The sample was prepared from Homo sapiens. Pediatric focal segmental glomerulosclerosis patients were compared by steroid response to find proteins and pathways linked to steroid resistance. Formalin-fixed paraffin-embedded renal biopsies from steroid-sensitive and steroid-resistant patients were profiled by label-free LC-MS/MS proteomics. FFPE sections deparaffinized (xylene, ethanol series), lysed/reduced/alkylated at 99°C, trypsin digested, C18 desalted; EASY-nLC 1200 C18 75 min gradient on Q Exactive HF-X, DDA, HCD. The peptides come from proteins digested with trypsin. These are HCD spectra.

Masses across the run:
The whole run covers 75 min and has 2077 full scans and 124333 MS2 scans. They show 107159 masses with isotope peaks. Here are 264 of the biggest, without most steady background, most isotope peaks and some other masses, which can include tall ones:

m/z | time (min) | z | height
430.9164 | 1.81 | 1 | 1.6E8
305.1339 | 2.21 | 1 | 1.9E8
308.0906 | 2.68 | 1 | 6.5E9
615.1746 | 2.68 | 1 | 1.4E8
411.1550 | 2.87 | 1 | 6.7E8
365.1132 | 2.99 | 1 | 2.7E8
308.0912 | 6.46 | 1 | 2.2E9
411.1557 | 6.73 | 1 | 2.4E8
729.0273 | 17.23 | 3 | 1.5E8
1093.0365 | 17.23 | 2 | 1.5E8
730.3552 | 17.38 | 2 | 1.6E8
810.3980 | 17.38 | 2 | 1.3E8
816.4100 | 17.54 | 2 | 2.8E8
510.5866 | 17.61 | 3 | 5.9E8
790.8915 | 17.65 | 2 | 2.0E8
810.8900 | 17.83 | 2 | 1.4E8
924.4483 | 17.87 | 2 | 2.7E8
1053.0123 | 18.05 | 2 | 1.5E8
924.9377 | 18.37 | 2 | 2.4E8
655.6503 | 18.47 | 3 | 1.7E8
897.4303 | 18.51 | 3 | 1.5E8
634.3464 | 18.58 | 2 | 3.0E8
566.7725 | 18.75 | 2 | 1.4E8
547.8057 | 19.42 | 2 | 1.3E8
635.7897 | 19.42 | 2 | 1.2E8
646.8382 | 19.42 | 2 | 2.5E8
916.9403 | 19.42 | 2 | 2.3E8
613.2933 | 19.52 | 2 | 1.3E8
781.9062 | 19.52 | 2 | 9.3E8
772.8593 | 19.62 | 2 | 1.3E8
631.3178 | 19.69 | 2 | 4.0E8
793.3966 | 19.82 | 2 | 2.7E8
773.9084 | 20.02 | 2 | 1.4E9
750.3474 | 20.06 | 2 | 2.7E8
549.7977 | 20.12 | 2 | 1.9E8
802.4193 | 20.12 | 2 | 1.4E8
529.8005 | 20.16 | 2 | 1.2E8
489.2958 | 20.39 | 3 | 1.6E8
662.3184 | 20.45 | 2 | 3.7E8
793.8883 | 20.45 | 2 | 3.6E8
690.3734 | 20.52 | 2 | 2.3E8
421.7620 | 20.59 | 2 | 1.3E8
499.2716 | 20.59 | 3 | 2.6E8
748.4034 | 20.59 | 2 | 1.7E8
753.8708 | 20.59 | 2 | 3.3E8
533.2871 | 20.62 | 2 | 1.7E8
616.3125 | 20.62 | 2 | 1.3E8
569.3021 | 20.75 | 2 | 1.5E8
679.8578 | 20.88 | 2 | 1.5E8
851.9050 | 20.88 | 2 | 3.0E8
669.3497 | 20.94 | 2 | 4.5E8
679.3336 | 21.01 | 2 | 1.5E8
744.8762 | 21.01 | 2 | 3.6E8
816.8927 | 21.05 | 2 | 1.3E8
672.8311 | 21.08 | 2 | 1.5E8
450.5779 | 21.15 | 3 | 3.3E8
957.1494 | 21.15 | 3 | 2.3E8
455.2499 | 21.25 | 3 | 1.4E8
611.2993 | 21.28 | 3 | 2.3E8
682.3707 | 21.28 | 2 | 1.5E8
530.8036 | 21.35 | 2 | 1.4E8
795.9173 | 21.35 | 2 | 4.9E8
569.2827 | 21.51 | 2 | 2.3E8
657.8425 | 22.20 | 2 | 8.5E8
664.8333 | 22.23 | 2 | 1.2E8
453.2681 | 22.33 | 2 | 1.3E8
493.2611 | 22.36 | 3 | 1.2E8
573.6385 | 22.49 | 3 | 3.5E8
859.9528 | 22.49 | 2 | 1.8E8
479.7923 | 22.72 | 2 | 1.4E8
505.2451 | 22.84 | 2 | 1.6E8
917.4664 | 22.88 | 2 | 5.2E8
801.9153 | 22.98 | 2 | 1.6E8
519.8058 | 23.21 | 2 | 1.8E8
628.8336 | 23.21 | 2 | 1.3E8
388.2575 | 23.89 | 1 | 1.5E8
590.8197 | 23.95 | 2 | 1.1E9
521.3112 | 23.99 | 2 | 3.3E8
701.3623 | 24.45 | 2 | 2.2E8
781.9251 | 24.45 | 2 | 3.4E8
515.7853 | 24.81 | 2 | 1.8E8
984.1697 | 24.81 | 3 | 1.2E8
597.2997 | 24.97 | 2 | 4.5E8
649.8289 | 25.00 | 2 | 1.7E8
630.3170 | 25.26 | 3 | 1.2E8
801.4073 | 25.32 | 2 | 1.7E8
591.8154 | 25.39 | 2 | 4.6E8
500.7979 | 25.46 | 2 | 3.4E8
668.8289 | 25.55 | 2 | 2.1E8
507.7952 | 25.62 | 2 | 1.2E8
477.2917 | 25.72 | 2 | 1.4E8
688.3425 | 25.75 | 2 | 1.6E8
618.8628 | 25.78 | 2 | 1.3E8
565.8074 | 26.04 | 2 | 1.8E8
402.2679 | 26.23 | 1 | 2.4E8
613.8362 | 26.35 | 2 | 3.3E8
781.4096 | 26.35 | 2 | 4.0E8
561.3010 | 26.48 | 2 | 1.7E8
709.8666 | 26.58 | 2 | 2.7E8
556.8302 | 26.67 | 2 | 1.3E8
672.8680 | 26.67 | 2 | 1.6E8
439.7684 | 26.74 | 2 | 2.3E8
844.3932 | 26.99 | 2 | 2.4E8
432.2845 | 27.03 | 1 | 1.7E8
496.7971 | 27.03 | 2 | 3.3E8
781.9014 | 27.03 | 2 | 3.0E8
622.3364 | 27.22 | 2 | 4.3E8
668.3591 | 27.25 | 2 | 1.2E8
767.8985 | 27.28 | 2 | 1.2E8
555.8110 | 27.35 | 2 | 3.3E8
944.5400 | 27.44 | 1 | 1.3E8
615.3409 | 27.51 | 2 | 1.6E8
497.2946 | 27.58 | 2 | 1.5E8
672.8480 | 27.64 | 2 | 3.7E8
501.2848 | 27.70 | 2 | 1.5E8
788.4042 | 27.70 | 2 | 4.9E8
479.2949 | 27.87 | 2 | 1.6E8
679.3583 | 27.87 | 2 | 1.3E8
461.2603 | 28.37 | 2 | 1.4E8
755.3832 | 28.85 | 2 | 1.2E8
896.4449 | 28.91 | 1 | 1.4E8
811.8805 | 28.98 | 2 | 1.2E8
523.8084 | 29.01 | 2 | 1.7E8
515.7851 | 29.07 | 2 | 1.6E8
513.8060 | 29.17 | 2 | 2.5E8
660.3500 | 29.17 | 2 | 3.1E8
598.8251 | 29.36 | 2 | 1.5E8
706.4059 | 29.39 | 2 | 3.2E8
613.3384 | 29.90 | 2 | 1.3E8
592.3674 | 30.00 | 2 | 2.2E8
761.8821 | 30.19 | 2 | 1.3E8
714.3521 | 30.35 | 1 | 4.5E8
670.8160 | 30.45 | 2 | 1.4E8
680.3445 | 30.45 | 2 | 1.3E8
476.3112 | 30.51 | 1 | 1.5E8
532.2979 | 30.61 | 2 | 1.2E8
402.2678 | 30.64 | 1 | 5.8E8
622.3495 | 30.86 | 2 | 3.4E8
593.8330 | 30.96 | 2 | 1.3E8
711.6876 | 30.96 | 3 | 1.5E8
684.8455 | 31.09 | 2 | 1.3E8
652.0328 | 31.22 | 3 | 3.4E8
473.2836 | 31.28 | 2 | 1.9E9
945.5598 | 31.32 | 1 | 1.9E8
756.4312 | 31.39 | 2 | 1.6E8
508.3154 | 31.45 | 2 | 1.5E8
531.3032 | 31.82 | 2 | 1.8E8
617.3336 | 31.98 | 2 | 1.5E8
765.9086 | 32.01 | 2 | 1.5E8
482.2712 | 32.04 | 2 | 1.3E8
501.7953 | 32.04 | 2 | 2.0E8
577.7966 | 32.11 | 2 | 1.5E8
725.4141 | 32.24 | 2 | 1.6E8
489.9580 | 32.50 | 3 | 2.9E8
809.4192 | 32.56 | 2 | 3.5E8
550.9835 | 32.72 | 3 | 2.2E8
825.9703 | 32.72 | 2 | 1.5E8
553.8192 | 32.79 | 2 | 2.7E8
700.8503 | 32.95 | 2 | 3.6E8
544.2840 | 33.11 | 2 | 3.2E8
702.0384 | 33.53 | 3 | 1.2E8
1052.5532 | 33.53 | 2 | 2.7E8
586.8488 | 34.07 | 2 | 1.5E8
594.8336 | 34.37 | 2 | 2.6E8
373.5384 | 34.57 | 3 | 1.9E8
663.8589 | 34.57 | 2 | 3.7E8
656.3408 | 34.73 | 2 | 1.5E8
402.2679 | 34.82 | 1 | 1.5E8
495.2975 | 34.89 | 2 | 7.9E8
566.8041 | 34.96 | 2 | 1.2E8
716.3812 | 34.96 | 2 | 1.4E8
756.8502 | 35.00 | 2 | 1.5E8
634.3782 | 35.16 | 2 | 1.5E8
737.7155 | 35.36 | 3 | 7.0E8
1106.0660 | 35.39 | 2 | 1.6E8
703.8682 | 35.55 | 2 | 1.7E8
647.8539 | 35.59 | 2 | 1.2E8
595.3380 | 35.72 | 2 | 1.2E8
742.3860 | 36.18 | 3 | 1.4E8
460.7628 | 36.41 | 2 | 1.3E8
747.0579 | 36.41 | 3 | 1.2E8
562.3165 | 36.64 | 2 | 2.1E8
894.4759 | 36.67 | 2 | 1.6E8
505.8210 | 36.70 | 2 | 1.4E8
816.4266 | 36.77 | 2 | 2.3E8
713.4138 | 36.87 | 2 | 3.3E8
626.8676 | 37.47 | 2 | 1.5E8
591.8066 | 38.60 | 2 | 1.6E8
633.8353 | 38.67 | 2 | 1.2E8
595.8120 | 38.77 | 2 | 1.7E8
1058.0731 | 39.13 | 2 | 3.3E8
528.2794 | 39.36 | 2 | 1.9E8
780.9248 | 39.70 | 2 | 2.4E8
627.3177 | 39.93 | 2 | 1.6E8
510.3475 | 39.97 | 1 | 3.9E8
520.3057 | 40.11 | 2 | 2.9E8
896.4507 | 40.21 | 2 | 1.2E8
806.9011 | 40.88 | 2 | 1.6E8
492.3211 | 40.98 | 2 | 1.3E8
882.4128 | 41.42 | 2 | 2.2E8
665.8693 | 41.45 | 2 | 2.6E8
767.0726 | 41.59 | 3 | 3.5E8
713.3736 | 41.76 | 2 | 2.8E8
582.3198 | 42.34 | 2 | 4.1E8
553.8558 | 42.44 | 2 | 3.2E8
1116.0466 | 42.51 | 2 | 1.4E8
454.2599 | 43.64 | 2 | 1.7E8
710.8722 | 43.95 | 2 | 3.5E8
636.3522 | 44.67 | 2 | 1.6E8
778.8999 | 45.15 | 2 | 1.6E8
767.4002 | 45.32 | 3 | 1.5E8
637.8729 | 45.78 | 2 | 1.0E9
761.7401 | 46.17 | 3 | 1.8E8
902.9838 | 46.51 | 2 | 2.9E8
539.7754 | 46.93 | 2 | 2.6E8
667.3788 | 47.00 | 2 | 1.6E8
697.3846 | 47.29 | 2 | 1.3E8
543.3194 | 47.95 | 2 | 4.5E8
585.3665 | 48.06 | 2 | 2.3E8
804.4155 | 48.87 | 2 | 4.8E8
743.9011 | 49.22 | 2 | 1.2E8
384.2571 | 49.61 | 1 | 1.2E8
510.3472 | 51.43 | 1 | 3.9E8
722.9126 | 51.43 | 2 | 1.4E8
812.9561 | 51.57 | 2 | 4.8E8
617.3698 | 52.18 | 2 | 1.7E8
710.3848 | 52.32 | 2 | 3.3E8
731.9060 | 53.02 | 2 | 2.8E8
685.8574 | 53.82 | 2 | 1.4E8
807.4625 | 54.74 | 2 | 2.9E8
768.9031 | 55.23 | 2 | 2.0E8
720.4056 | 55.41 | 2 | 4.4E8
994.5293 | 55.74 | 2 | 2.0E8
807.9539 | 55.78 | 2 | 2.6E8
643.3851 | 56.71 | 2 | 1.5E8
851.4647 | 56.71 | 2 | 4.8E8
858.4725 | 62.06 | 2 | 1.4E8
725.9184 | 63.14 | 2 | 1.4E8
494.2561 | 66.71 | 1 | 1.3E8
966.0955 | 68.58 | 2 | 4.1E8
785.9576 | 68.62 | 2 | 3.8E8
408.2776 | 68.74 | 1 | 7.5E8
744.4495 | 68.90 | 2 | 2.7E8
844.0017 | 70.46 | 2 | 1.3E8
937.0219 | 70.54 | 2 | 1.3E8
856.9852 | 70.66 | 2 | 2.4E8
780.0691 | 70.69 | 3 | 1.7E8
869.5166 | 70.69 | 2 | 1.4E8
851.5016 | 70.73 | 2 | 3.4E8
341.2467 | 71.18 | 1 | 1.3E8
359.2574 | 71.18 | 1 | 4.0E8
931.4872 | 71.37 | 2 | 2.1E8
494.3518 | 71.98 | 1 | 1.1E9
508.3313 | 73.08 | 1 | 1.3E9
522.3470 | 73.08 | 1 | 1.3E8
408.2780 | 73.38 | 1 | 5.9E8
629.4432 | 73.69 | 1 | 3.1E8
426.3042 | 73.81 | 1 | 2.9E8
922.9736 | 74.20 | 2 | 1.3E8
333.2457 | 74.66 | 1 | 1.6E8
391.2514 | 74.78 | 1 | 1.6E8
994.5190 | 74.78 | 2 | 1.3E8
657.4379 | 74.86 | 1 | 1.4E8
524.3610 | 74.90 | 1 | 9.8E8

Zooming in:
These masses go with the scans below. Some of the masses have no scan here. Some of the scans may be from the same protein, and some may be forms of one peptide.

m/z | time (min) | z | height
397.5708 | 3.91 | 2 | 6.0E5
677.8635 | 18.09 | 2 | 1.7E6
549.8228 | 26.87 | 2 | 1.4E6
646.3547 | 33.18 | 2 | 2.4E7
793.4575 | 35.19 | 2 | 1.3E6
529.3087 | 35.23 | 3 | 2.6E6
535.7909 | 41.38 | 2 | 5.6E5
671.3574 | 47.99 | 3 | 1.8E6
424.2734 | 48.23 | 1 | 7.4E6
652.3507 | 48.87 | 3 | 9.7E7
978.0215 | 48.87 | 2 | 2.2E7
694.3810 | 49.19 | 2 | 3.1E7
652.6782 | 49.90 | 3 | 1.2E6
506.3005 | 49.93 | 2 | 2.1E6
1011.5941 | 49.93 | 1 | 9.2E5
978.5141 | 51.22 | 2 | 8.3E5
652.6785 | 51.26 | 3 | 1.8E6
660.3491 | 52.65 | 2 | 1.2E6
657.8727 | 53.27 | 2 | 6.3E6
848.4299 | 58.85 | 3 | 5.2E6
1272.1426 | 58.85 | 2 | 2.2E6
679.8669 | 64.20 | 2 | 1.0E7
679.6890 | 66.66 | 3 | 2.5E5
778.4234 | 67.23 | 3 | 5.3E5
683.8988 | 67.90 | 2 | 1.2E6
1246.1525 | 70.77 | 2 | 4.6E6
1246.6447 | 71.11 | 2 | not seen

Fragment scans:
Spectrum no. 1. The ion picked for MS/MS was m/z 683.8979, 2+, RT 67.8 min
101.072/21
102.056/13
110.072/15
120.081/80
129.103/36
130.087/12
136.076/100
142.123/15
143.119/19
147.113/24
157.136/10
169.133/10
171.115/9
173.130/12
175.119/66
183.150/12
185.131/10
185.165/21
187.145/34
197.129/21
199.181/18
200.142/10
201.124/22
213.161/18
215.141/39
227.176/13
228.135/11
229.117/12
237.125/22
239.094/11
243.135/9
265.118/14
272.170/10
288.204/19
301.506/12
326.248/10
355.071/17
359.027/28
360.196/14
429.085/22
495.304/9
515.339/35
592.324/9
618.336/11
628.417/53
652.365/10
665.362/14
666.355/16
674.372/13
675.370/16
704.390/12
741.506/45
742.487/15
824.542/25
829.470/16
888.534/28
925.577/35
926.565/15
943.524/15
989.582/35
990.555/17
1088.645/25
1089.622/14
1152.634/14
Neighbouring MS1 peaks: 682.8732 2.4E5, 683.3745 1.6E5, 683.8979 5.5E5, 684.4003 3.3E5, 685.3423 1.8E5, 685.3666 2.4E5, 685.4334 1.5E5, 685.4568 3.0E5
Matched peaks:
175.119,y1 +R
288.204,y2 +L
515.339,y4 +NL
628.417,y5 +L
741.506,y6 +I
888.534,y7 +M(+15.99)
989.582,y8 +T
495.304,y8^2
1152.634,y9 +Y
215.141,b2 +LT
824.542,y7-CH4SO
1088.645,y9-CH4SO
618.336,y10-H2O^2
197.129,b2-H2O
360.196,b3-H2O
187.145,a2
675.370,precursor-NH3^2
136.076,imm(Y)
Peptide call: LTYTM(+15.99)ILNLLR
How sure: 0.99

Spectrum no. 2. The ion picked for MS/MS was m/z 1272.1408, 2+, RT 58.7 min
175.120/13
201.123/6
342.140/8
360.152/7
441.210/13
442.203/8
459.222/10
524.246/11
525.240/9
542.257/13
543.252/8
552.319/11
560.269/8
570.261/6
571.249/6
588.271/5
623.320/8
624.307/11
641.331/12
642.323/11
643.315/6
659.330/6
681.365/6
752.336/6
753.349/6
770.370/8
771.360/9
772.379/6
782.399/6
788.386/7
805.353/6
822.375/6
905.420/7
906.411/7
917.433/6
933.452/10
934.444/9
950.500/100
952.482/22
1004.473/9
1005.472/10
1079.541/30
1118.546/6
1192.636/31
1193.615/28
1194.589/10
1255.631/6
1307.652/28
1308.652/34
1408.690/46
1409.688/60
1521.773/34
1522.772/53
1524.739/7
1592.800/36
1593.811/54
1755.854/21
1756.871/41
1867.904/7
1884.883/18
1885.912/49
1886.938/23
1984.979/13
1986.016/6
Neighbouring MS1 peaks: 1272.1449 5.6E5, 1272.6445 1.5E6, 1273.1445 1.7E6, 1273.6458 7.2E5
Matched peaks:
175.120,y1 +R
552.319,y4 +YTL
681.365,y5 +E
782.399,y6 +T
950.500,y8 +PA
1079.541,y9 +E
1192.636,y10 +L
1307.652,y11 +D
1408.690,y12 +T
1521.773,y13 +L
1592.800,y14 +A
1755.854,y15 +Y
201.123,b2 +TV
459.222,b5 +SGN
560.269,b6 +T
659.330,b7 +V
788.386,b8 +E
933.452,y8-NH3
1867.904,y16-NH3
934.444,y16-NH3^2
441.210,b5-H2O
542.257,b6-H2O
543.252,b6-NH3
641.331,b7-H2O
770.370,b8-H2O
771.360,b8-NH3
1004.473,b10-H2O
1005.472,b10-NH3
1118.546,b11-NH3
360.152,internal-SGNT
1308.652,y11+i
1409.688,y12+i
1522.772,y13+i
1593.811,y14+i
1756.871,y15+i
Peptide call: TVSGNTVEYALTDLEPATEYTLR
How sure: 0.99

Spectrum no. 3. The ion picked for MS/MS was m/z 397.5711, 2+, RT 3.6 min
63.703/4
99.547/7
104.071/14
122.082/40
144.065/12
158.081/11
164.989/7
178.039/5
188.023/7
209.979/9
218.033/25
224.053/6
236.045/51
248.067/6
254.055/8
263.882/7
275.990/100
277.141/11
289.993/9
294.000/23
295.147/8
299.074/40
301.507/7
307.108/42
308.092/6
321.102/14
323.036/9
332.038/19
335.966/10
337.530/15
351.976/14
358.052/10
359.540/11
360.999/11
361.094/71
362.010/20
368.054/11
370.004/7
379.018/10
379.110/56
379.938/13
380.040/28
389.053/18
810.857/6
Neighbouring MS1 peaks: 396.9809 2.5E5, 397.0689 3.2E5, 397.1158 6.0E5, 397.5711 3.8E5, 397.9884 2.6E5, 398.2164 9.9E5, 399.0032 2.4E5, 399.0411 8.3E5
Matched peaks: no ion series assigned
Peptide call: not identified

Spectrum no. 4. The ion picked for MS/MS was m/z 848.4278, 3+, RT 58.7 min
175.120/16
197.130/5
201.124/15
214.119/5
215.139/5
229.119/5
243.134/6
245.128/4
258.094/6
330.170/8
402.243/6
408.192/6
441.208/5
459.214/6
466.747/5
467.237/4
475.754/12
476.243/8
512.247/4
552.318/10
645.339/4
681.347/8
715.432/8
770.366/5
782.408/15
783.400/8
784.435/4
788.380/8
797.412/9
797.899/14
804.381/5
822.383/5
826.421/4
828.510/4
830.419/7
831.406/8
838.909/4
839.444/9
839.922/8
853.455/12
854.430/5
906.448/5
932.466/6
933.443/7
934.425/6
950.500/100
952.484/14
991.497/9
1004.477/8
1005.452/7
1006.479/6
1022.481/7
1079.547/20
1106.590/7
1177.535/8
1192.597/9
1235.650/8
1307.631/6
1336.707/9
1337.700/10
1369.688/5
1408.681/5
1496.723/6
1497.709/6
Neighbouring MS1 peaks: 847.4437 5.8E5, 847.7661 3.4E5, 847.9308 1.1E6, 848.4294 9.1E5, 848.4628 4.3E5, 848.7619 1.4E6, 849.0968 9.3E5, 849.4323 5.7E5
Same neutral mass as scan 2, at another charge and at about the same time. Recurring here: that scan's b8, y1, y4, y6, y8, y9, y11 and y12.
Matched peaks:
175.120,y1 +R
552.318,y4 +YTL
681.347,y5 +E
782.408,y6 +T
853.455,y7 +A
950.500,y8 +P
475.754,y8^2
1079.547,y9 +E
1307.631,y11 +DL
1408.681,y12 +T
201.124,b2 +TV
459.214,b5 +SGN
788.380,b8 +TVE
1022.481,b10 +YA
466.747,y8-H2O^2
467.237,y8-NH3^2
441.208,b5-H2O
770.366,b8-H2O
933.443,b9-H2O
934.425,b9-NH3
1004.477,b10-H2O
1005.452,b10-NH3
197.130,internal-LT-H2O
215.139,internal-LT
229.119,internal-VE
243.134,internal-LE
330.170,internal-TVE
Peptide call: TVSGNTVEYALTDLEPATEYTLR
How sure: 0.99

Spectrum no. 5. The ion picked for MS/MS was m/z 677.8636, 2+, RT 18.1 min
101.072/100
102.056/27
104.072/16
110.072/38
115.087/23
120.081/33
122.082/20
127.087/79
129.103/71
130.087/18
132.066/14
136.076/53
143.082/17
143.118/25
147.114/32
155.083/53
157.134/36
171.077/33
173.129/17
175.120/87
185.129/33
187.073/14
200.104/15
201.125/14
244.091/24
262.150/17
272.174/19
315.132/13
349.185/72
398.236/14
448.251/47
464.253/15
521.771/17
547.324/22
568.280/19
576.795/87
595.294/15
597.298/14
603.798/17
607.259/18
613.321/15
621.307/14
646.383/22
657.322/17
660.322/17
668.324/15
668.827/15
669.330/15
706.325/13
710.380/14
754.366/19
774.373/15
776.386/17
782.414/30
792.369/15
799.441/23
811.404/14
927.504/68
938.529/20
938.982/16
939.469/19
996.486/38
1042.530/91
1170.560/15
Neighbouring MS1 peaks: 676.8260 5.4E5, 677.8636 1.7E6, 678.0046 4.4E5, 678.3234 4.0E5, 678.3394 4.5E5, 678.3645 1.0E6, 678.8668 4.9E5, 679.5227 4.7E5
Matched peaks:
175.120,y1 +R
262.150,y2 +S
349.185,y3 +S
448.251,y4 +V
547.324,y5 +V
646.383,y6 +V
799.441,y7 +H(+15.99)
927.504,y9 +GA
464.253,y9^2
1042.530,y10 +D
521.771,y10^2
621.307,y12^2 +AQ
185.129,b2 +LA
782.414,y7-NH3
576.795,y11-H2O^2
157.134,a2
244.091,internal-DGA
315.132,internal-AQD
101.072,imm(Q)
110.072,imm(H)
Peptide call: LAQDGAH(+15.99)VVVSSR
How sure: 0.90

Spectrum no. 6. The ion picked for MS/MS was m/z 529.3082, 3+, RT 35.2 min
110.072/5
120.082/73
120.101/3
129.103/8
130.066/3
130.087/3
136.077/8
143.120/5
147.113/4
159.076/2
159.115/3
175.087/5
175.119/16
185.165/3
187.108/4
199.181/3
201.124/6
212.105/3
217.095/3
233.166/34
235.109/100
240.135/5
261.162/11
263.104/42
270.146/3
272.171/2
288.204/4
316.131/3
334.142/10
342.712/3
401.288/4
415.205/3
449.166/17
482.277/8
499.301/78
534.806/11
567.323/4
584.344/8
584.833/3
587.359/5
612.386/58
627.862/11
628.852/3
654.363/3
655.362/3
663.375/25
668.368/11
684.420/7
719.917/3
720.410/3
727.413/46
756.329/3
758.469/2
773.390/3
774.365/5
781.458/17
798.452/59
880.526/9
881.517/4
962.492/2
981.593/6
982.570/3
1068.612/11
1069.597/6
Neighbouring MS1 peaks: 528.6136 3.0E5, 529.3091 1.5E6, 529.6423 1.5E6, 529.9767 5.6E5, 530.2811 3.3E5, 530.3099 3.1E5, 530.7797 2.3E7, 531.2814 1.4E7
Matched peaks:
175.119,y1 +R
567.323,y4 +SK(+14.02)Y
668.368,y5 +T
781.458,y6 +L
880.526,y7 +V
1068.612,y9 +ST
534.806,y9^2
584.344,y10^2 +V
627.862,y11^2 +S
663.375,y12^2 +A
719.917,y13^2 +L
261.162,b2 +FL
482.277,y8-H2O^2
654.363,y12-H2O^2
233.166,a2
120.082,imm(F)
136.077,imm(Y)
Peptide call: FLASVSTVLTSK(+14.02)YR
How sure: 0.85

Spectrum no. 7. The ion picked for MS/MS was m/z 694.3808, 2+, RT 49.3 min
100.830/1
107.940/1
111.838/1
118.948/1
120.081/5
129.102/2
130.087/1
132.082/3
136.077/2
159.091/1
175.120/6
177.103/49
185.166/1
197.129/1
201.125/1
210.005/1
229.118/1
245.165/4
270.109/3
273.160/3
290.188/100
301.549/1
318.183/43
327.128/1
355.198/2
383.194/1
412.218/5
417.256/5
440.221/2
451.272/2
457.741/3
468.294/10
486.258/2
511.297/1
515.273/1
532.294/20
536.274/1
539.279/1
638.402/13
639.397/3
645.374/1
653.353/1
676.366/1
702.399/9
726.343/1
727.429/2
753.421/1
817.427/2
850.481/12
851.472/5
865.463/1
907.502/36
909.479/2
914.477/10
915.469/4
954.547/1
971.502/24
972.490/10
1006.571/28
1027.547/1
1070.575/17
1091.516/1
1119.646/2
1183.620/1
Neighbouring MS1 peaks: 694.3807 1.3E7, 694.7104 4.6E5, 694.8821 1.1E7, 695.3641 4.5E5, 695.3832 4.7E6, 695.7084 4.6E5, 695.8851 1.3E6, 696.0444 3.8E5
Matched peaks:
175.120,y1 +R
532.294,y4 +PIM(+15.99)
645.374,y5 +I
702.399,y6 +G
817.427,y7 +D
914.477,y8 +P
457.741,y8^2
971.502,y9 +G
486.258,y9^2
1070.575,y10 +V
318.183,b2 +(+57.02)-FL
417.256,b3 +V
468.294,y4-CH4SO
515.273,y4-NH3
638.402,y6-CH4SO
850.481,y8-CH4SO
907.502,y9-CH4SO
1006.571,y10-CH4SO
177.103,a1
290.188,a2
270.109,internal-GPD
383.194,internal-PDGI
120.081,imm(F)
Peptide call: (+57.02)-FLVGPDGIPIM(+15.99)R
How sure: 0.55
Lower-ranked matches: (+57.02)-FLVGPDGIP(+15.99)IMR (0.15)

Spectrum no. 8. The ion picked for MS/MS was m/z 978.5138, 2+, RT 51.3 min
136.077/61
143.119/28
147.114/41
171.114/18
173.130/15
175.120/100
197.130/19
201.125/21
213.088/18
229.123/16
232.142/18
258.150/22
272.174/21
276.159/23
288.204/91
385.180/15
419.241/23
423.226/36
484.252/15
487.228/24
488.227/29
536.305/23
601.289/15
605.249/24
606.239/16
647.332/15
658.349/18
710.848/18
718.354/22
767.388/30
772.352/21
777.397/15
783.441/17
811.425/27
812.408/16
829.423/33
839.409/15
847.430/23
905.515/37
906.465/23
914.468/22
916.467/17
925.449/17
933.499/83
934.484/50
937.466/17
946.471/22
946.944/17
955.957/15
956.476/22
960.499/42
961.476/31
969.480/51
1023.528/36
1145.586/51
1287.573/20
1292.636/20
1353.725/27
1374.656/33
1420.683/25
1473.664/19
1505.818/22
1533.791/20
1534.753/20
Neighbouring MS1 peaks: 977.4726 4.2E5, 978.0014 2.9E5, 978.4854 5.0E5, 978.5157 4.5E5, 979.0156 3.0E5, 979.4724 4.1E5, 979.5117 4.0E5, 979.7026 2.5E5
Matched peaks:
147.114,y1 +K
276.159,y2 +E
423.226,y3 +F
536.305,y4 +L
811.425,y6 +FQ
1023.528,y8 +PN(+0.98)
847.430,y15^2
419.241,b3 +YVR
933.499,b9
1145.586,b11 +PN(+0.98)
1292.636,b12 +F
1420.683,b13 +Q
710.848,b13^2
1533.791,b14 +L
767.388,b14^2
647.332,y5-NH3
916.467,b9-NH3
969.480,precursor-H2O^2
136.077,imm(Y)
Peptide call: YVRPGGGFVPN(+0.98)FQLFEK
How sure: 0.98

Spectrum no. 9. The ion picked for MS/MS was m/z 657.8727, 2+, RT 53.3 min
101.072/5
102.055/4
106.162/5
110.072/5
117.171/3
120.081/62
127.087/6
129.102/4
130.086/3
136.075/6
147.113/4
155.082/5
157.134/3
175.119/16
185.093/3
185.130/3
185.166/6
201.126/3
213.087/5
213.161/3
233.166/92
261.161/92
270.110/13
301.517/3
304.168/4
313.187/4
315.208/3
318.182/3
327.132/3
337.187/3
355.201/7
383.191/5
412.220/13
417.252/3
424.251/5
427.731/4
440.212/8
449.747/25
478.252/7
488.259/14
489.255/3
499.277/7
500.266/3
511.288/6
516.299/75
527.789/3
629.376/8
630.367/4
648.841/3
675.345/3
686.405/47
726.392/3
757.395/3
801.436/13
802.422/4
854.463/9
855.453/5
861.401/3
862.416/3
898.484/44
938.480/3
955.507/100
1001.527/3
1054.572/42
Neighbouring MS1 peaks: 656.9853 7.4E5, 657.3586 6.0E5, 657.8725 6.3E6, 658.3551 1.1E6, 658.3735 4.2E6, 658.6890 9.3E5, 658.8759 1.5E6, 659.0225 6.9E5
Matched peaks:
175.119,y1 +R
516.299,y4 +PIM
629.376,y5 +I
686.405,y6 +G
801.436,y7 +D
898.484,y8 +P
449.747,y8^2
955.507,y9 +G
478.252,y9^2
1054.572,y10 +V
527.789,y10^2
261.161,b2 +FL
417.252,b4 +VG
499.277,y4-NH3
938.480,y9-NH3
233.166,a2
127.087,internal-GP-CO
155.082,internal-GP
185.093,internal-PD-CO
185.166,internal-LV-CO
213.087,internal-PD
213.161,internal-LV
270.110,internal-GPD
327.132,internal-GPDG
383.191,internal-PDGI
120.081,imm(F)
Peptide call: FLVGPDGIPIMR
How sure: 0.99

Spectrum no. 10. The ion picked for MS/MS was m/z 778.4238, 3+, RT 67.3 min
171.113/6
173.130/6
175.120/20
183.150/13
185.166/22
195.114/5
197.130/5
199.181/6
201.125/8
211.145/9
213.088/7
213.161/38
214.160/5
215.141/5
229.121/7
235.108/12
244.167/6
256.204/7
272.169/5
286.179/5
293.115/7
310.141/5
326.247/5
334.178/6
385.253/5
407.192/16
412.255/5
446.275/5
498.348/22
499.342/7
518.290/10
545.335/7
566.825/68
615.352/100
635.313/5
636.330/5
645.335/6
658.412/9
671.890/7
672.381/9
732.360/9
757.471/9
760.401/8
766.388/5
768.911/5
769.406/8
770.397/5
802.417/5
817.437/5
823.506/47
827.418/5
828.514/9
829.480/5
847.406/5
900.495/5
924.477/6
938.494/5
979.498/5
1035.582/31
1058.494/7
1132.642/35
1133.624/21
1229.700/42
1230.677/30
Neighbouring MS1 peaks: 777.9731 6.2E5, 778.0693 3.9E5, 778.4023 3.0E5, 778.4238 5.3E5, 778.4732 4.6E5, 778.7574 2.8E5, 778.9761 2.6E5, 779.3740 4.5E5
Matched peaks:
175.120,y1 +R
385.253,y3 +PL
498.348,y4 +L
823.506,y7 +PLD
412.255,y7^2
1035.582,y9 +PD
518.290,y9^2
1132.642,y10 +P
566.825,y10^2
1229.700,y11 +P
615.352,y11^2
671.890,y12^2 +L
183.150,internal-LP-CO
185.166,internal-LV-CO
195.114,internal-PP
201.125,internal-LD-CO
211.145,internal-LP
213.088,internal-PD
213.161,internal-LV
229.121,internal-LD
310.141,internal-PPD
326.247,internal-LVL
407.192,internal-PPPD
Peptide call: MMETERLVLPPPDPLDLPLR selected as M+1
How sure: 0.90

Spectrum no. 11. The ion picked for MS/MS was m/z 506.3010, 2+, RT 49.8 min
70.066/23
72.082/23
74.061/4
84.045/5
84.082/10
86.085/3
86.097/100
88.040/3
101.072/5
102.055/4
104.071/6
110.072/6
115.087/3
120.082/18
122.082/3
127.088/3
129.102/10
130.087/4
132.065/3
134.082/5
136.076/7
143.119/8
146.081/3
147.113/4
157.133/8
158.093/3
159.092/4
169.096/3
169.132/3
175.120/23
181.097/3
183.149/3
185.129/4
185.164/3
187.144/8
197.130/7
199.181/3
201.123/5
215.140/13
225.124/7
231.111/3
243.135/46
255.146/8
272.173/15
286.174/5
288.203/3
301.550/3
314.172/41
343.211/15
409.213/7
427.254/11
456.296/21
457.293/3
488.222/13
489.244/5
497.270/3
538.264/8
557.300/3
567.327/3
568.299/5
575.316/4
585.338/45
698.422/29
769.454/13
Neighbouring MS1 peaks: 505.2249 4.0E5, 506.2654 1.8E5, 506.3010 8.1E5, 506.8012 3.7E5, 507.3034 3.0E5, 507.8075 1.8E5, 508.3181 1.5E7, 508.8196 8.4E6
Matched peaks:
175.120,y1 +R
272.173,y2 +P
343.211,y3 +A
456.296,y4 +L
585.338,y5 +E
698.422,y6 +I
769.454,y7 +A
243.135,b2 +(+27.99)-TL
314.172,b3 +A
427.254,b4 +I
158.093,y1-NH3
255.146,y2-NH3
567.327,y5-H2O
225.124,b2-H2O
102.055,a1
215.140,a2
286.174,a3
157.133,internal-LA-CO
169.096,internal-AP
185.129,internal-LA
70.066,imm(P)
74.061,imm(T)
84.045,imm(E-H2O)
86.097,imm(L/I)
Peptide call: (+27.99)-TLAIELAPR
How sure: 0.85

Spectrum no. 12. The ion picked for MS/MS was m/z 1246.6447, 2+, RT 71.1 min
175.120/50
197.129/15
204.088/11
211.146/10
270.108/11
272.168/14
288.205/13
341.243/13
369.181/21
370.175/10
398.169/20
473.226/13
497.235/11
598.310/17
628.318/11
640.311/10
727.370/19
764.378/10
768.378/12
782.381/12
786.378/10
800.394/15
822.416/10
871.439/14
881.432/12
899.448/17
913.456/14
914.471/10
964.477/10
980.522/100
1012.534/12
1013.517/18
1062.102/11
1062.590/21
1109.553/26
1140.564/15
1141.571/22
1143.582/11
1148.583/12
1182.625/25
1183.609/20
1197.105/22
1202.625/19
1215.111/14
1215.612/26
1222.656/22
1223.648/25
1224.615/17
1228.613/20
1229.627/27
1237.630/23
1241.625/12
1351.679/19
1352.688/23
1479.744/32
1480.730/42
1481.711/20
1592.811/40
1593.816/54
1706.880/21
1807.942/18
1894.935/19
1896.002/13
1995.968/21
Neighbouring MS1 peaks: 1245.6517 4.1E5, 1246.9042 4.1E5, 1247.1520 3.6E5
Matched peaks:
175.120,y1 +R
288.205,y2 +I
727.370,y5 +EYF
980.522,y8 +PGV
1109.553,y9 +E
1222.656,y10 +L
1351.679,y11 +E
1480.730,y12 +Q(+0.98)
1593.816,y13 +I
1706.880,y14 +I
1807.942,y15 +T
1148.583,y20^2
1197.105,y21^2 +P
197.129,b2 +VP
369.181,b4 +GD
497.235,b5 +Q
786.378,b8 +TST
899.448,b9 +I
1012.534,b10 +I
1141.571,b11 +Q(+0.98)
1894.935,b18
881.432,b9-H2O
1237.630,precursor-H2O^2
270.108,internal-PGD
398.169,internal-PGDQ
1223.648,y10+i
1352.688,y11+i
Peptide call: VPGDQTSTIIQ(+0.98)ELEPGVEYFIR
How sure: 0.98

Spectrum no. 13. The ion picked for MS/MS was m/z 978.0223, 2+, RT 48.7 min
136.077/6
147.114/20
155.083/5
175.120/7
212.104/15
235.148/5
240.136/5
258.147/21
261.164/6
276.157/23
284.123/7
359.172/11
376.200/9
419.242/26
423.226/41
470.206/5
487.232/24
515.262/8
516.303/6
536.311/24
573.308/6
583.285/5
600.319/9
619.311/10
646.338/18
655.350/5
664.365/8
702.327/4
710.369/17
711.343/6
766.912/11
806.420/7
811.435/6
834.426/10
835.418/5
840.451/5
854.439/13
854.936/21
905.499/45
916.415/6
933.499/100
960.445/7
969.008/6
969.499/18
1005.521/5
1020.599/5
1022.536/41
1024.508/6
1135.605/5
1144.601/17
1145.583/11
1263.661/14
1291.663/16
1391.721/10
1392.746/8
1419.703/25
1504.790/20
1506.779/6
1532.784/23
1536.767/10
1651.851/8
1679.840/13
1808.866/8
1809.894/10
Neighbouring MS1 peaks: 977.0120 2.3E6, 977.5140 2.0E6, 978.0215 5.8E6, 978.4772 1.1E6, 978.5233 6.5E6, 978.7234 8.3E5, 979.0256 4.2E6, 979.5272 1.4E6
Against scan 8, this peptide measures about 0.98 Da lighter. Shared peaks include that scan's b3, b9, y1, y2, y3, y4 and y6. Shifted by that mass, divided by the ion's charge: scan 8's b11 to 1144.601, b12 to 1291.663, b13 to 1419.703, b13^2 to 710.369, b14 to 1532.784.
Matched peaks:
147.114,y1 +K
276.157,y2 +E
423.226,y3 +F
536.311,y4 +L
664.365,y5 +Q
811.435,y6 +F
1022.536,y8 +PN
1536.767,y14
419.242,b3 +YVR
516.303,b4 +P
573.308,b5 +G
834.426,b8 +GGF
933.499,b9 +V
1144.601,b11 +PN
1291.663,b12 +F
646.338,b12^2
1419.703,b13 +Q
710.369,b13^2
1532.784,b14 +L
766.912,b14^2
1679.840,b15 +F
840.451,b15^2
258.147,y2-H2O
1005.521,y8-NH3
235.148,a2
905.499,a9
1263.661,a12
1391.721,a13
969.008,precursor-H2O^2
969.499,precursor-NH3^2
155.083,internal-PG
212.104,internal-PN
359.172,internal-PNF
487.232,internal-PNFQ
515.262,internal-PGGGFV
600.319,internal-PNFQL
136.077,imm(Y)
Peptide call: YVRPGGGFVPNFQLFEK
How sure: 0.99

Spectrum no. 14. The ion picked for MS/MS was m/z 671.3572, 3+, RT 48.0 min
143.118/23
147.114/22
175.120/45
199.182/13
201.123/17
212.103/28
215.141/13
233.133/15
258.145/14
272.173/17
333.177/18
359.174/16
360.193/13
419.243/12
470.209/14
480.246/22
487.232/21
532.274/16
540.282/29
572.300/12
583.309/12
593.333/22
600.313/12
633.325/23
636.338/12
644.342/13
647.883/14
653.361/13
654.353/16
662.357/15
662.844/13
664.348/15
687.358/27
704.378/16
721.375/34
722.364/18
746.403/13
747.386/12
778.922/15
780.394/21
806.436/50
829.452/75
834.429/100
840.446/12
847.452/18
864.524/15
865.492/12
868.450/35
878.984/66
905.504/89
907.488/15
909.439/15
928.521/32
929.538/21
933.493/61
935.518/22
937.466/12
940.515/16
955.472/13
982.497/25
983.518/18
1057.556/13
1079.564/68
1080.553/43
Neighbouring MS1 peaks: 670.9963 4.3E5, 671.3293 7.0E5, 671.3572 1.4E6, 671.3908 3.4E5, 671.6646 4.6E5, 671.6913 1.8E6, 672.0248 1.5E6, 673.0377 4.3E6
Compared with scan 13, the neutral mass is about 57.02 Da heavier. The peaks in common include scan 13's b3, b8, b9, b15^2 and y1. Shifted by that mass: scan 13's y2 to 333.177, y3 to 480.246, y4 to 593.333, y5 to 721.375, y6 to 868.450.
Matched peaks:
147.114,y1 +K
333.177,y2 +E(+57.02)
480.246,y3 +F
593.333,y4 +L
721.375,y5 +Q
868.450,y6 +F
982.497,y7 +N
1079.564,y8 +P
540.282,y8^2
419.243,b3 +YVR
687.358,b7
834.429,b8 +F
933.493,b9 +V
840.446,b15^2
654.353,y10-H2O^2
806.436,a8
905.504,a9
212.103,internal-PGG
359.174,internal-PNF
487.232,internal-PNFQ
600.313,internal-PNFQL
747.386,internal-PNFQLF
Peptide call: YVRPGGGFVPNFQLFE(+57.02)K
How sure: 0.90

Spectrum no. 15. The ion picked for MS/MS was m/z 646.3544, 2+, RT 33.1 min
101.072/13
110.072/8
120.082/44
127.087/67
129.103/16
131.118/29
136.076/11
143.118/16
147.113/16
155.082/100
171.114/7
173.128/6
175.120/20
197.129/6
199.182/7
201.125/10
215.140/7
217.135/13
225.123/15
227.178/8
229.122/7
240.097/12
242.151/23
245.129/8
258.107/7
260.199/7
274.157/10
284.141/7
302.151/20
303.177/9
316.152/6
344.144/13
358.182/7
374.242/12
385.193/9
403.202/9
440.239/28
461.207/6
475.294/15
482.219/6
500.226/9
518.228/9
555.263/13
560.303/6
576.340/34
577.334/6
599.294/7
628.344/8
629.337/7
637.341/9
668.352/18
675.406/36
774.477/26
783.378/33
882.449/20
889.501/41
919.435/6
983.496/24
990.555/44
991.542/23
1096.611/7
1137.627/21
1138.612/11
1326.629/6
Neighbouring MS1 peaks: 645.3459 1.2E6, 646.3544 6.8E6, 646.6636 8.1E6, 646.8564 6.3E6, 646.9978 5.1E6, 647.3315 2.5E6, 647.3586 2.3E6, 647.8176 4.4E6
Matched peaks:
147.113,y1 +K
260.199,y2 +L
374.242,y3 +N
475.294,y4 +T
576.340,y5 +T
675.406,y6 +V
774.477,y7 +V
889.501,y8 +D
990.555,y9 +T
1137.627,y10 +F
155.082,b2 +GP
302.151,b3 +F
403.202,b4 +T
518.228,b5 +D
129.103,y1-H2O
560.303,y10-H2O^2
284.141,b3-H2O
385.193,b4-H2O
500.226,b5-H2O
599.294,b6-H2O
127.087,a2
274.157,a3
637.341,precursor-H2O^2
173.128,internal-VT-CO
201.125,internal-VT
217.135,internal-PF-CO
245.129,internal-PF
316.152,internal-TDV
461.207,internal-PFTD
120.082,imm(F)
Peptide call: GPFTDVVTTNLK
How sure: 0.99

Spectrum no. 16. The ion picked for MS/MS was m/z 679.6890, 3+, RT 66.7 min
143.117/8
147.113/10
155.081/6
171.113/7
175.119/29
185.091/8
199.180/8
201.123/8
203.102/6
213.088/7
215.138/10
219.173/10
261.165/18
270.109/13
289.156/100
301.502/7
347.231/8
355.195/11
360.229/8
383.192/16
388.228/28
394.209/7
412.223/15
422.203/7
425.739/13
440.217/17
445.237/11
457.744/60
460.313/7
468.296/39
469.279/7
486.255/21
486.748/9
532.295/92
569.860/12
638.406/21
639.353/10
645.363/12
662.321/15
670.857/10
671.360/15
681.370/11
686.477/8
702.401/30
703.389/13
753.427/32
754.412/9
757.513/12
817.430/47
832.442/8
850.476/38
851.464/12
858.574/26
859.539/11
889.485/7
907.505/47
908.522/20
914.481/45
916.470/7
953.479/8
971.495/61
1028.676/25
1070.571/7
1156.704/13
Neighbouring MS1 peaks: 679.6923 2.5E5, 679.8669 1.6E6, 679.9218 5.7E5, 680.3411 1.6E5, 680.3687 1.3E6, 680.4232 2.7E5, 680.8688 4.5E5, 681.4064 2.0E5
Matched peaks:
175.119,y1 +R
532.295,y4 +PIM(+15.99)
702.401,y6 +GI
817.430,y7 +D
914.481,y8 +P
457.744,y8^2
971.495,y9 +G
486.255,y9^2
1070.571,y10 +V
468.296,y4-CH4SO
638.406,y6-CH4SO
753.427,y7-CH4SO
850.476,y8-CH4SO
907.505,y9-CH4SO
916.470,y16-H2O^2
270.109,internal-GPD
360.229,internal-FLV
383.192,internal-PDGI
Peptide call: WN(+0.98)FEKFLVGPDGIPIM(+15.99)R selected as M+1
How sure: 0.90

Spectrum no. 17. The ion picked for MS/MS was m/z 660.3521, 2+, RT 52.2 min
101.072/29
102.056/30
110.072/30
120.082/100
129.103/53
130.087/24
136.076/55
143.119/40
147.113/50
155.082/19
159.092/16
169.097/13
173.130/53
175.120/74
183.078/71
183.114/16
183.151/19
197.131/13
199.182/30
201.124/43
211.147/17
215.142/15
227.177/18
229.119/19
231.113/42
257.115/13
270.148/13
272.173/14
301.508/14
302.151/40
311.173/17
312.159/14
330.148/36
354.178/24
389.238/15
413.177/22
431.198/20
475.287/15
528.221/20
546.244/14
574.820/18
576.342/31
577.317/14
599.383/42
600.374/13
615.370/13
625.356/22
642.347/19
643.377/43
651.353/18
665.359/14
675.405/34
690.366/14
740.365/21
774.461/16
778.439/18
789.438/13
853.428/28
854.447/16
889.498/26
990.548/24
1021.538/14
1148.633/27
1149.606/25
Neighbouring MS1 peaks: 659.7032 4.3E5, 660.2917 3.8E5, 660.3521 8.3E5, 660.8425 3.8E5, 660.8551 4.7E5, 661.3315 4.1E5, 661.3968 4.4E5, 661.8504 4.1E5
Against scan 15, the neutral mass is about 28.00 Da heavier. Shared peaks include scan 15's y1, y4, y5, y6, y7, y8 and y9. Moved by the same mass: that scan's b2 to 183.078, b3 to 330.148, b4 to 431.198.
Matched peaks:
147.113,y1 +K
475.287,y4 +TNL
576.342,y5 +T
675.405,y6 +V
774.461,y7 +V
889.498,y8 +D
990.548,y9 +T
183.078,b2 +(+27.99)-GP
330.148,b3 +F
431.198,b4 +T
129.103,y1-H2O
130.087,y1-NH3
413.177,b4-H2O
155.082,a2
302.151,a3
651.353,precursor-H2O^2
120.082,imm(F)
Peptide call: (+27.99)-GPFTDVVTTNLK
How sure: 0.90

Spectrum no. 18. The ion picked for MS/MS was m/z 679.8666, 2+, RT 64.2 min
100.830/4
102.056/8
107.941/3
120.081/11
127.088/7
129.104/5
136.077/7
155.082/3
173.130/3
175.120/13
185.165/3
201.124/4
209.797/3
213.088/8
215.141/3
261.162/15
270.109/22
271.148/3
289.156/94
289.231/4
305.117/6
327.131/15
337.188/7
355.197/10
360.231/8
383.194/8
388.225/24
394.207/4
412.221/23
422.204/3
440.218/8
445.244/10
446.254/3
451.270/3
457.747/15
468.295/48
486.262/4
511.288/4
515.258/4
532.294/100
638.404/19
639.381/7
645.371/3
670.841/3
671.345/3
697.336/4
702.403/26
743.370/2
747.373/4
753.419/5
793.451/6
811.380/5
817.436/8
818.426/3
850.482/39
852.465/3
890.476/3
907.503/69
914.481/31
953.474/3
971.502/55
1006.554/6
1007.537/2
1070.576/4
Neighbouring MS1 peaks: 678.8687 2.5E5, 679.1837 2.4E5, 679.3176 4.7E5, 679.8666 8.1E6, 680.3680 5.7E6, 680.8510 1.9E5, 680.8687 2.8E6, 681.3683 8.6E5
Matched peaks:
175.120,y1 +R
532.294,y4 +PIM(+15.99)
645.371,y5 +I
702.403,y6 +G
817.436,y7 +D
914.481,y8 +P
457.747,y8^2
971.502,y9 +G
486.262,y9^2
1070.576,y10 +V
289.156,b2 +(+27.99)-FL
388.225,b3 +V
445.244,b4 +G
468.295,y4-CH4SO
515.258,y4-NH3
638.404,y6-CH4SO
850.482,y8-CH4SO
907.503,y9-CH4SO
953.474,y9-H2O
271.148,b2-H2O
261.162,a2
360.231,a3
671.345,precursor-NH3^2
127.088,internal-GP-CO
155.082,internal-GP
213.088,internal-PD
270.109,internal-GPD
327.131,internal-GPDG
383.194,internal-PDGI
120.081,imm(F)
Peptide call: (+27.99)-FLVGPDGIPIM(+15.99)R
How sure: 0.65
Lower-ranked matches: (+27.99)-FLVGPDGIP(+15.99)IMR (0.15)

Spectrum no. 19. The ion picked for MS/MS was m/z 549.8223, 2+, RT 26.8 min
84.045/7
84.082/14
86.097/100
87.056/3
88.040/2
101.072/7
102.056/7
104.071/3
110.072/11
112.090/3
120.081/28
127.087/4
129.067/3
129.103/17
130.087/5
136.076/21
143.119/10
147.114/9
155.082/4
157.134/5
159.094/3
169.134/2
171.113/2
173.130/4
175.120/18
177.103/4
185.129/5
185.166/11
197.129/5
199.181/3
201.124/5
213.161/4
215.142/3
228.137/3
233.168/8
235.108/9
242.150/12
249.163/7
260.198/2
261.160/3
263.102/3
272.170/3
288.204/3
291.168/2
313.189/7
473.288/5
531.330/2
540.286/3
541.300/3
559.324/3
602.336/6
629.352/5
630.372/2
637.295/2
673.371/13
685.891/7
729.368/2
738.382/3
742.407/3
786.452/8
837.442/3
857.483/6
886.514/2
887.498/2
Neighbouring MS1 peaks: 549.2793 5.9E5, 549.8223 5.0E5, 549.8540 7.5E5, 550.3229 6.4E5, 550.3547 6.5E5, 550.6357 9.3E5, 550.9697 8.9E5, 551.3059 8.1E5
Matched peaks:
175.120,y1 +R
288.204,y2 +L
473.288,y4 +GQ
602.336,y5 +E
673.371,y6 +A
786.452,y7 +L
857.483,y8 +A
242.150,b2 +QL
313.189,b3 +A
101.072,a1
541.300,precursor-NH3^2
84.045,imm(E-H2O)
86.097,imm(L/I)
102.056,imm(E)
Peptide call: QLALAEGQLR
How sure: 0.99

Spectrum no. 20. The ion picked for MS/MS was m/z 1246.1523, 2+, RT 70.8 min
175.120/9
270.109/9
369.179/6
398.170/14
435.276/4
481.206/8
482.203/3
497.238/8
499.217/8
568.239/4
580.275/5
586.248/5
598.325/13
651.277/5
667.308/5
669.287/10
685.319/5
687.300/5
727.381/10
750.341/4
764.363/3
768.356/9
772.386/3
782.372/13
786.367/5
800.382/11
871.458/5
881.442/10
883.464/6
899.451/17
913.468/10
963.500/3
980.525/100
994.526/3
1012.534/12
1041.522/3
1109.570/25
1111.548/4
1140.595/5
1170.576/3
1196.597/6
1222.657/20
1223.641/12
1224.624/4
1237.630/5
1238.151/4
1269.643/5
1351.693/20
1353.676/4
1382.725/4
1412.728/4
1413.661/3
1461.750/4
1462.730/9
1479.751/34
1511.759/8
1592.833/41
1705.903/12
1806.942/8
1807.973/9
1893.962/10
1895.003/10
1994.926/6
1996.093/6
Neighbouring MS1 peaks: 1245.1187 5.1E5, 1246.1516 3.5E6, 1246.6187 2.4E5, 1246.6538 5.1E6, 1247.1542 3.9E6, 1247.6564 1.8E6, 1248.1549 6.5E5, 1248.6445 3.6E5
Relative to scan 12, the neutral mass is about 0.98 Da lighter. Recurring here: scan 12's b9, b10, y1, y5, y8, y9, y10 and y11. Moved by the same mass: scan 12's b11 to 1140.595, b18 to 1893.962, y12 to 1479.751, y13 to 1592.833, y14 to 1705.903.
Matched peaks:
175.120,y1 +R
435.276,y3 +FI
727.381,y5 +EY
883.464,y7 +GV
980.525,y8 +P
1109.570,y9 +E
1222.657,y10 +L
1351.693,y11 +E
1479.751,y12 +Q
1592.833,y13 +I
1705.903,y14 +I
1196.597,y21^2
369.179,b4
497.238,b5 +Q
685.319,b7 +TS
786.367,b8 +T
899.451,b9 +I
1012.534,b10 +I
1140.595,b11 +Q
1269.643,b12 +E
1382.725,b13 +L
1511.759,b14 +E
1893.962,b18
963.500,y8-NH3
1461.750,y12-H2O
1462.730,y12-NH3
580.275,b6-H2O
667.308,b7-H2O
768.356,b8-H2O
881.442,b9-H2O
994.526,b10-H2O
871.458,a9
1237.630,precursor-NH3^2
270.109,internal-PGD
398.170,internal-PGDQ
499.217,internal-PGDQT
586.248,internal-PGDQTS
Peptide call: VPGDQTSTIIQELEPGVEYFIR
How sure: 0.99

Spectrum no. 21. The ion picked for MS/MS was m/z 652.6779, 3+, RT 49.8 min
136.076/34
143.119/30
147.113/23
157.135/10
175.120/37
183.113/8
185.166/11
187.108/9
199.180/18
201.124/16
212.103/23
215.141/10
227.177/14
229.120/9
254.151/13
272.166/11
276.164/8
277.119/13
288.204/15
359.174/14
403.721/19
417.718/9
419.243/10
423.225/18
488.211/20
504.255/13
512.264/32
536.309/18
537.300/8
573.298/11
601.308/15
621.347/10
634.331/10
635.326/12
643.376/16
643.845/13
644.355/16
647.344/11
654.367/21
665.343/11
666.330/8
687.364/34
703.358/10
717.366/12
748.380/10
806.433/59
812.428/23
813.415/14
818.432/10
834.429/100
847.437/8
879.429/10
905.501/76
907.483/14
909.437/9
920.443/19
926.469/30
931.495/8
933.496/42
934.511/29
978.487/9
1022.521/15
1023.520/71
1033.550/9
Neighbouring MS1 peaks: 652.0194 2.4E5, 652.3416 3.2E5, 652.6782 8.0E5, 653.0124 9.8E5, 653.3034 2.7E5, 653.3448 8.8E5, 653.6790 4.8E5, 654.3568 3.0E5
Same neutral mass as scan 8, in a different charge state. A modification may sit on another residue here, which would move the fragments between the two sites. Shared peaks include that scan's b3, b9, y1, y3, y4, y8 and y15^2.
Matched peaks:
147.113,y1 +K
423.225,y3 +FE
536.309,y4 +L
665.343,y5 +Q(+0.98)
812.428,y6 +F
926.469,y7 +N
1023.520,y8 +P
512.264,y8^2
635.326,y10^2 +FV
847.437,y15^2
419.243,b3 +YVR
687.364,b7
834.429,b8 +F
417.718,b8^2
933.496,b9 +V
647.344,y5-H2O
909.437,y7-NH3
806.433,a8
905.501,a9
212.103,internal-PGG
359.174,internal-PNF
136.076,imm(Y)
Peptide call: YVRPGGGFVPNFQ(+0.98)LFEK
How sure: 0.95

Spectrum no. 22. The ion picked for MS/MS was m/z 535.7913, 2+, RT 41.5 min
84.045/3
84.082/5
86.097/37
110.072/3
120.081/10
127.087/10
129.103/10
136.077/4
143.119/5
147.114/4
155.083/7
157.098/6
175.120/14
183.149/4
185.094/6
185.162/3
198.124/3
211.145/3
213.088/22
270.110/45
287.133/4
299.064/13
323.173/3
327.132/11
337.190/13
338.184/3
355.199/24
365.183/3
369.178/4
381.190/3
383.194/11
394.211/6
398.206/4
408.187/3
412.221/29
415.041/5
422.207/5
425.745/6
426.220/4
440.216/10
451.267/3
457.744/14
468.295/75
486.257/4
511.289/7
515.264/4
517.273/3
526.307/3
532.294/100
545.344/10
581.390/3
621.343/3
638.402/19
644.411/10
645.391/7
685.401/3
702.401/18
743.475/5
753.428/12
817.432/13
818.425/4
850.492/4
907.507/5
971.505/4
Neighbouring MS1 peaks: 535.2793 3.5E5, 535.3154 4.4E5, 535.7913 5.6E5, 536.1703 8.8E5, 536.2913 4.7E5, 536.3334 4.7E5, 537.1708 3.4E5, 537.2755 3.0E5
Matched peaks:
175.120,y1 +R
532.294,y4 +PIM(+15.99)
702.401,y6 +GI
817.432,y7 +D
457.744,y8^2 +P
971.505,y9 +G
486.257,y9^2
157.098,b2 +VG
369.178,b4 +PD
468.295,y4-CH4SO
515.264,y4-NH3
638.402,y6-CH4SO
753.428,y7-CH4SO
425.745,y8-CH4SO^2
907.507,y9-CH4SO
408.187,b5-H2O
129.103,a2
270.110,internal-GPD
327.132,internal-GPDG
383.194,internal-PDGI
86.097,imm(L/I)
Peptide call: VGPDGIPIM(+15.99)R
How sure: 0.80
Lower-ranked matches: VGPDGIP(+15.99)IMR (0.20)

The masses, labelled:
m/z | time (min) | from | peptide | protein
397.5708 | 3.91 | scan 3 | no label | -
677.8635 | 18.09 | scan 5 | LAQDGAH(+15.99)VVVSSR | DHRS4
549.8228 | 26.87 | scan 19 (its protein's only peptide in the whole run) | QLALAEGQLR | LPCAT1 (rests on one peptide)
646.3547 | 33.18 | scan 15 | GPFTDVVTTNLK | VAPB (or a close relative)
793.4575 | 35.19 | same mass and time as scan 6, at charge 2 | FLASVSTVLTSK(+14.02)YR | HBA1 (or a close relative)
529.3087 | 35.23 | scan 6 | FLASVSTVLTSK(+14.02)YR | HBA1 (or a close relative)
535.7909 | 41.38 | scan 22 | VGPDGIPIM(+15.99)R (site uncertain) | GPX3
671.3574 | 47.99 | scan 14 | YVRPGGGFVPNFQLFE(+57.02)K | GPX3
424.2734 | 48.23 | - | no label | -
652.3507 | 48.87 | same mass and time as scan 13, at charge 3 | YVRPGGGFVPNFQLFEK | GPX3
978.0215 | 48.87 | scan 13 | YVRPGGGFVPNFQLFEK | GPX3
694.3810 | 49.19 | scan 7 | (+57.02)-FLVGPDGIPIM(+15.99)R (uncertain) | GPX3, if the peptide is right
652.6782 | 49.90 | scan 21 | YVRPGGGFVPNFQ(+0.98)LFEK | GPX3
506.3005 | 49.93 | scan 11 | (+27.99)-TLAIELAPR | DHRS4 (or a close relative)
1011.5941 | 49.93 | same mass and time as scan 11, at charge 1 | (+27.99)-TLAIELAPR | DHRS4 (or a close relative)
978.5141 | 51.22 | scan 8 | YVRPGGGFVPN(+0.98)FQLFEK | GPX3
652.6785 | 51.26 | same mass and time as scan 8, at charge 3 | YVRPGGGFVPN(+0.98)FQLFEK | GPX3
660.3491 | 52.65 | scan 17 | (+27.99)-GPFTDVVTTNLK | VAPB (or a close relative)
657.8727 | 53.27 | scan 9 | FLVGPDGIPIMR | GPX3
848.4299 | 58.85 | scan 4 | TVSGNTVEYALTDLEPATEYTLR | TNC
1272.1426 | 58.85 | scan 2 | TVSGNTVEYALTDLEPATEYTLR | TNC
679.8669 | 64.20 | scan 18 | (+27.99)-FLVGPDGIPIM(+15.99)R (site uncertain) | GPX3
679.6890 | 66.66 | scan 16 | WN(+0.98)FEKFLVGPDGIPIM(+15.99)R selected as M+1 | GPX3
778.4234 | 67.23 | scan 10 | MMETERLVLPPPDPLDLPLR selected as M+1 | SKIC2
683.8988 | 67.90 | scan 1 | LTYTM(+15.99)ILNLLR | SKIC2
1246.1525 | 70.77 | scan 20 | VPGDQTSTIIQELEPGVEYFIR | TNC
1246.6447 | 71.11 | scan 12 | VPGDQTSTIIQ(+0.98)ELEPGVEYFIR | TNC

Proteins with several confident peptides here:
- Scans 1 and 10: 2 peptides of Superkiller complex protein 2 (SKIC2, Q15477). These scans cover residues 1-20 and 746-756 of its 1246 residues.
- Scans 2, 4, 12 and 20: 2 peptides of Tenascin (TNC, P24821). These scans cover residues 670-691 and 1844-1866 of its 2201 residues.
- Scans 5 and 11: 2 peptides of Dehydrogenase/reductase SDR family member 4 (DHRS4, Q9BTZ2). These scans cover residues 52-64 and 195-203 of its 278 residues. 1 of the peptides could also come from a close relative.
- Scans 8, 9, 13, 14, 16, 18, 21 and 22: 4 peptides of Glutathione peroxidase 3 (GPX3, P22352). These scans cover residues 121-137 and 181-197 of its 226 residues. Scan 7 may belong here too.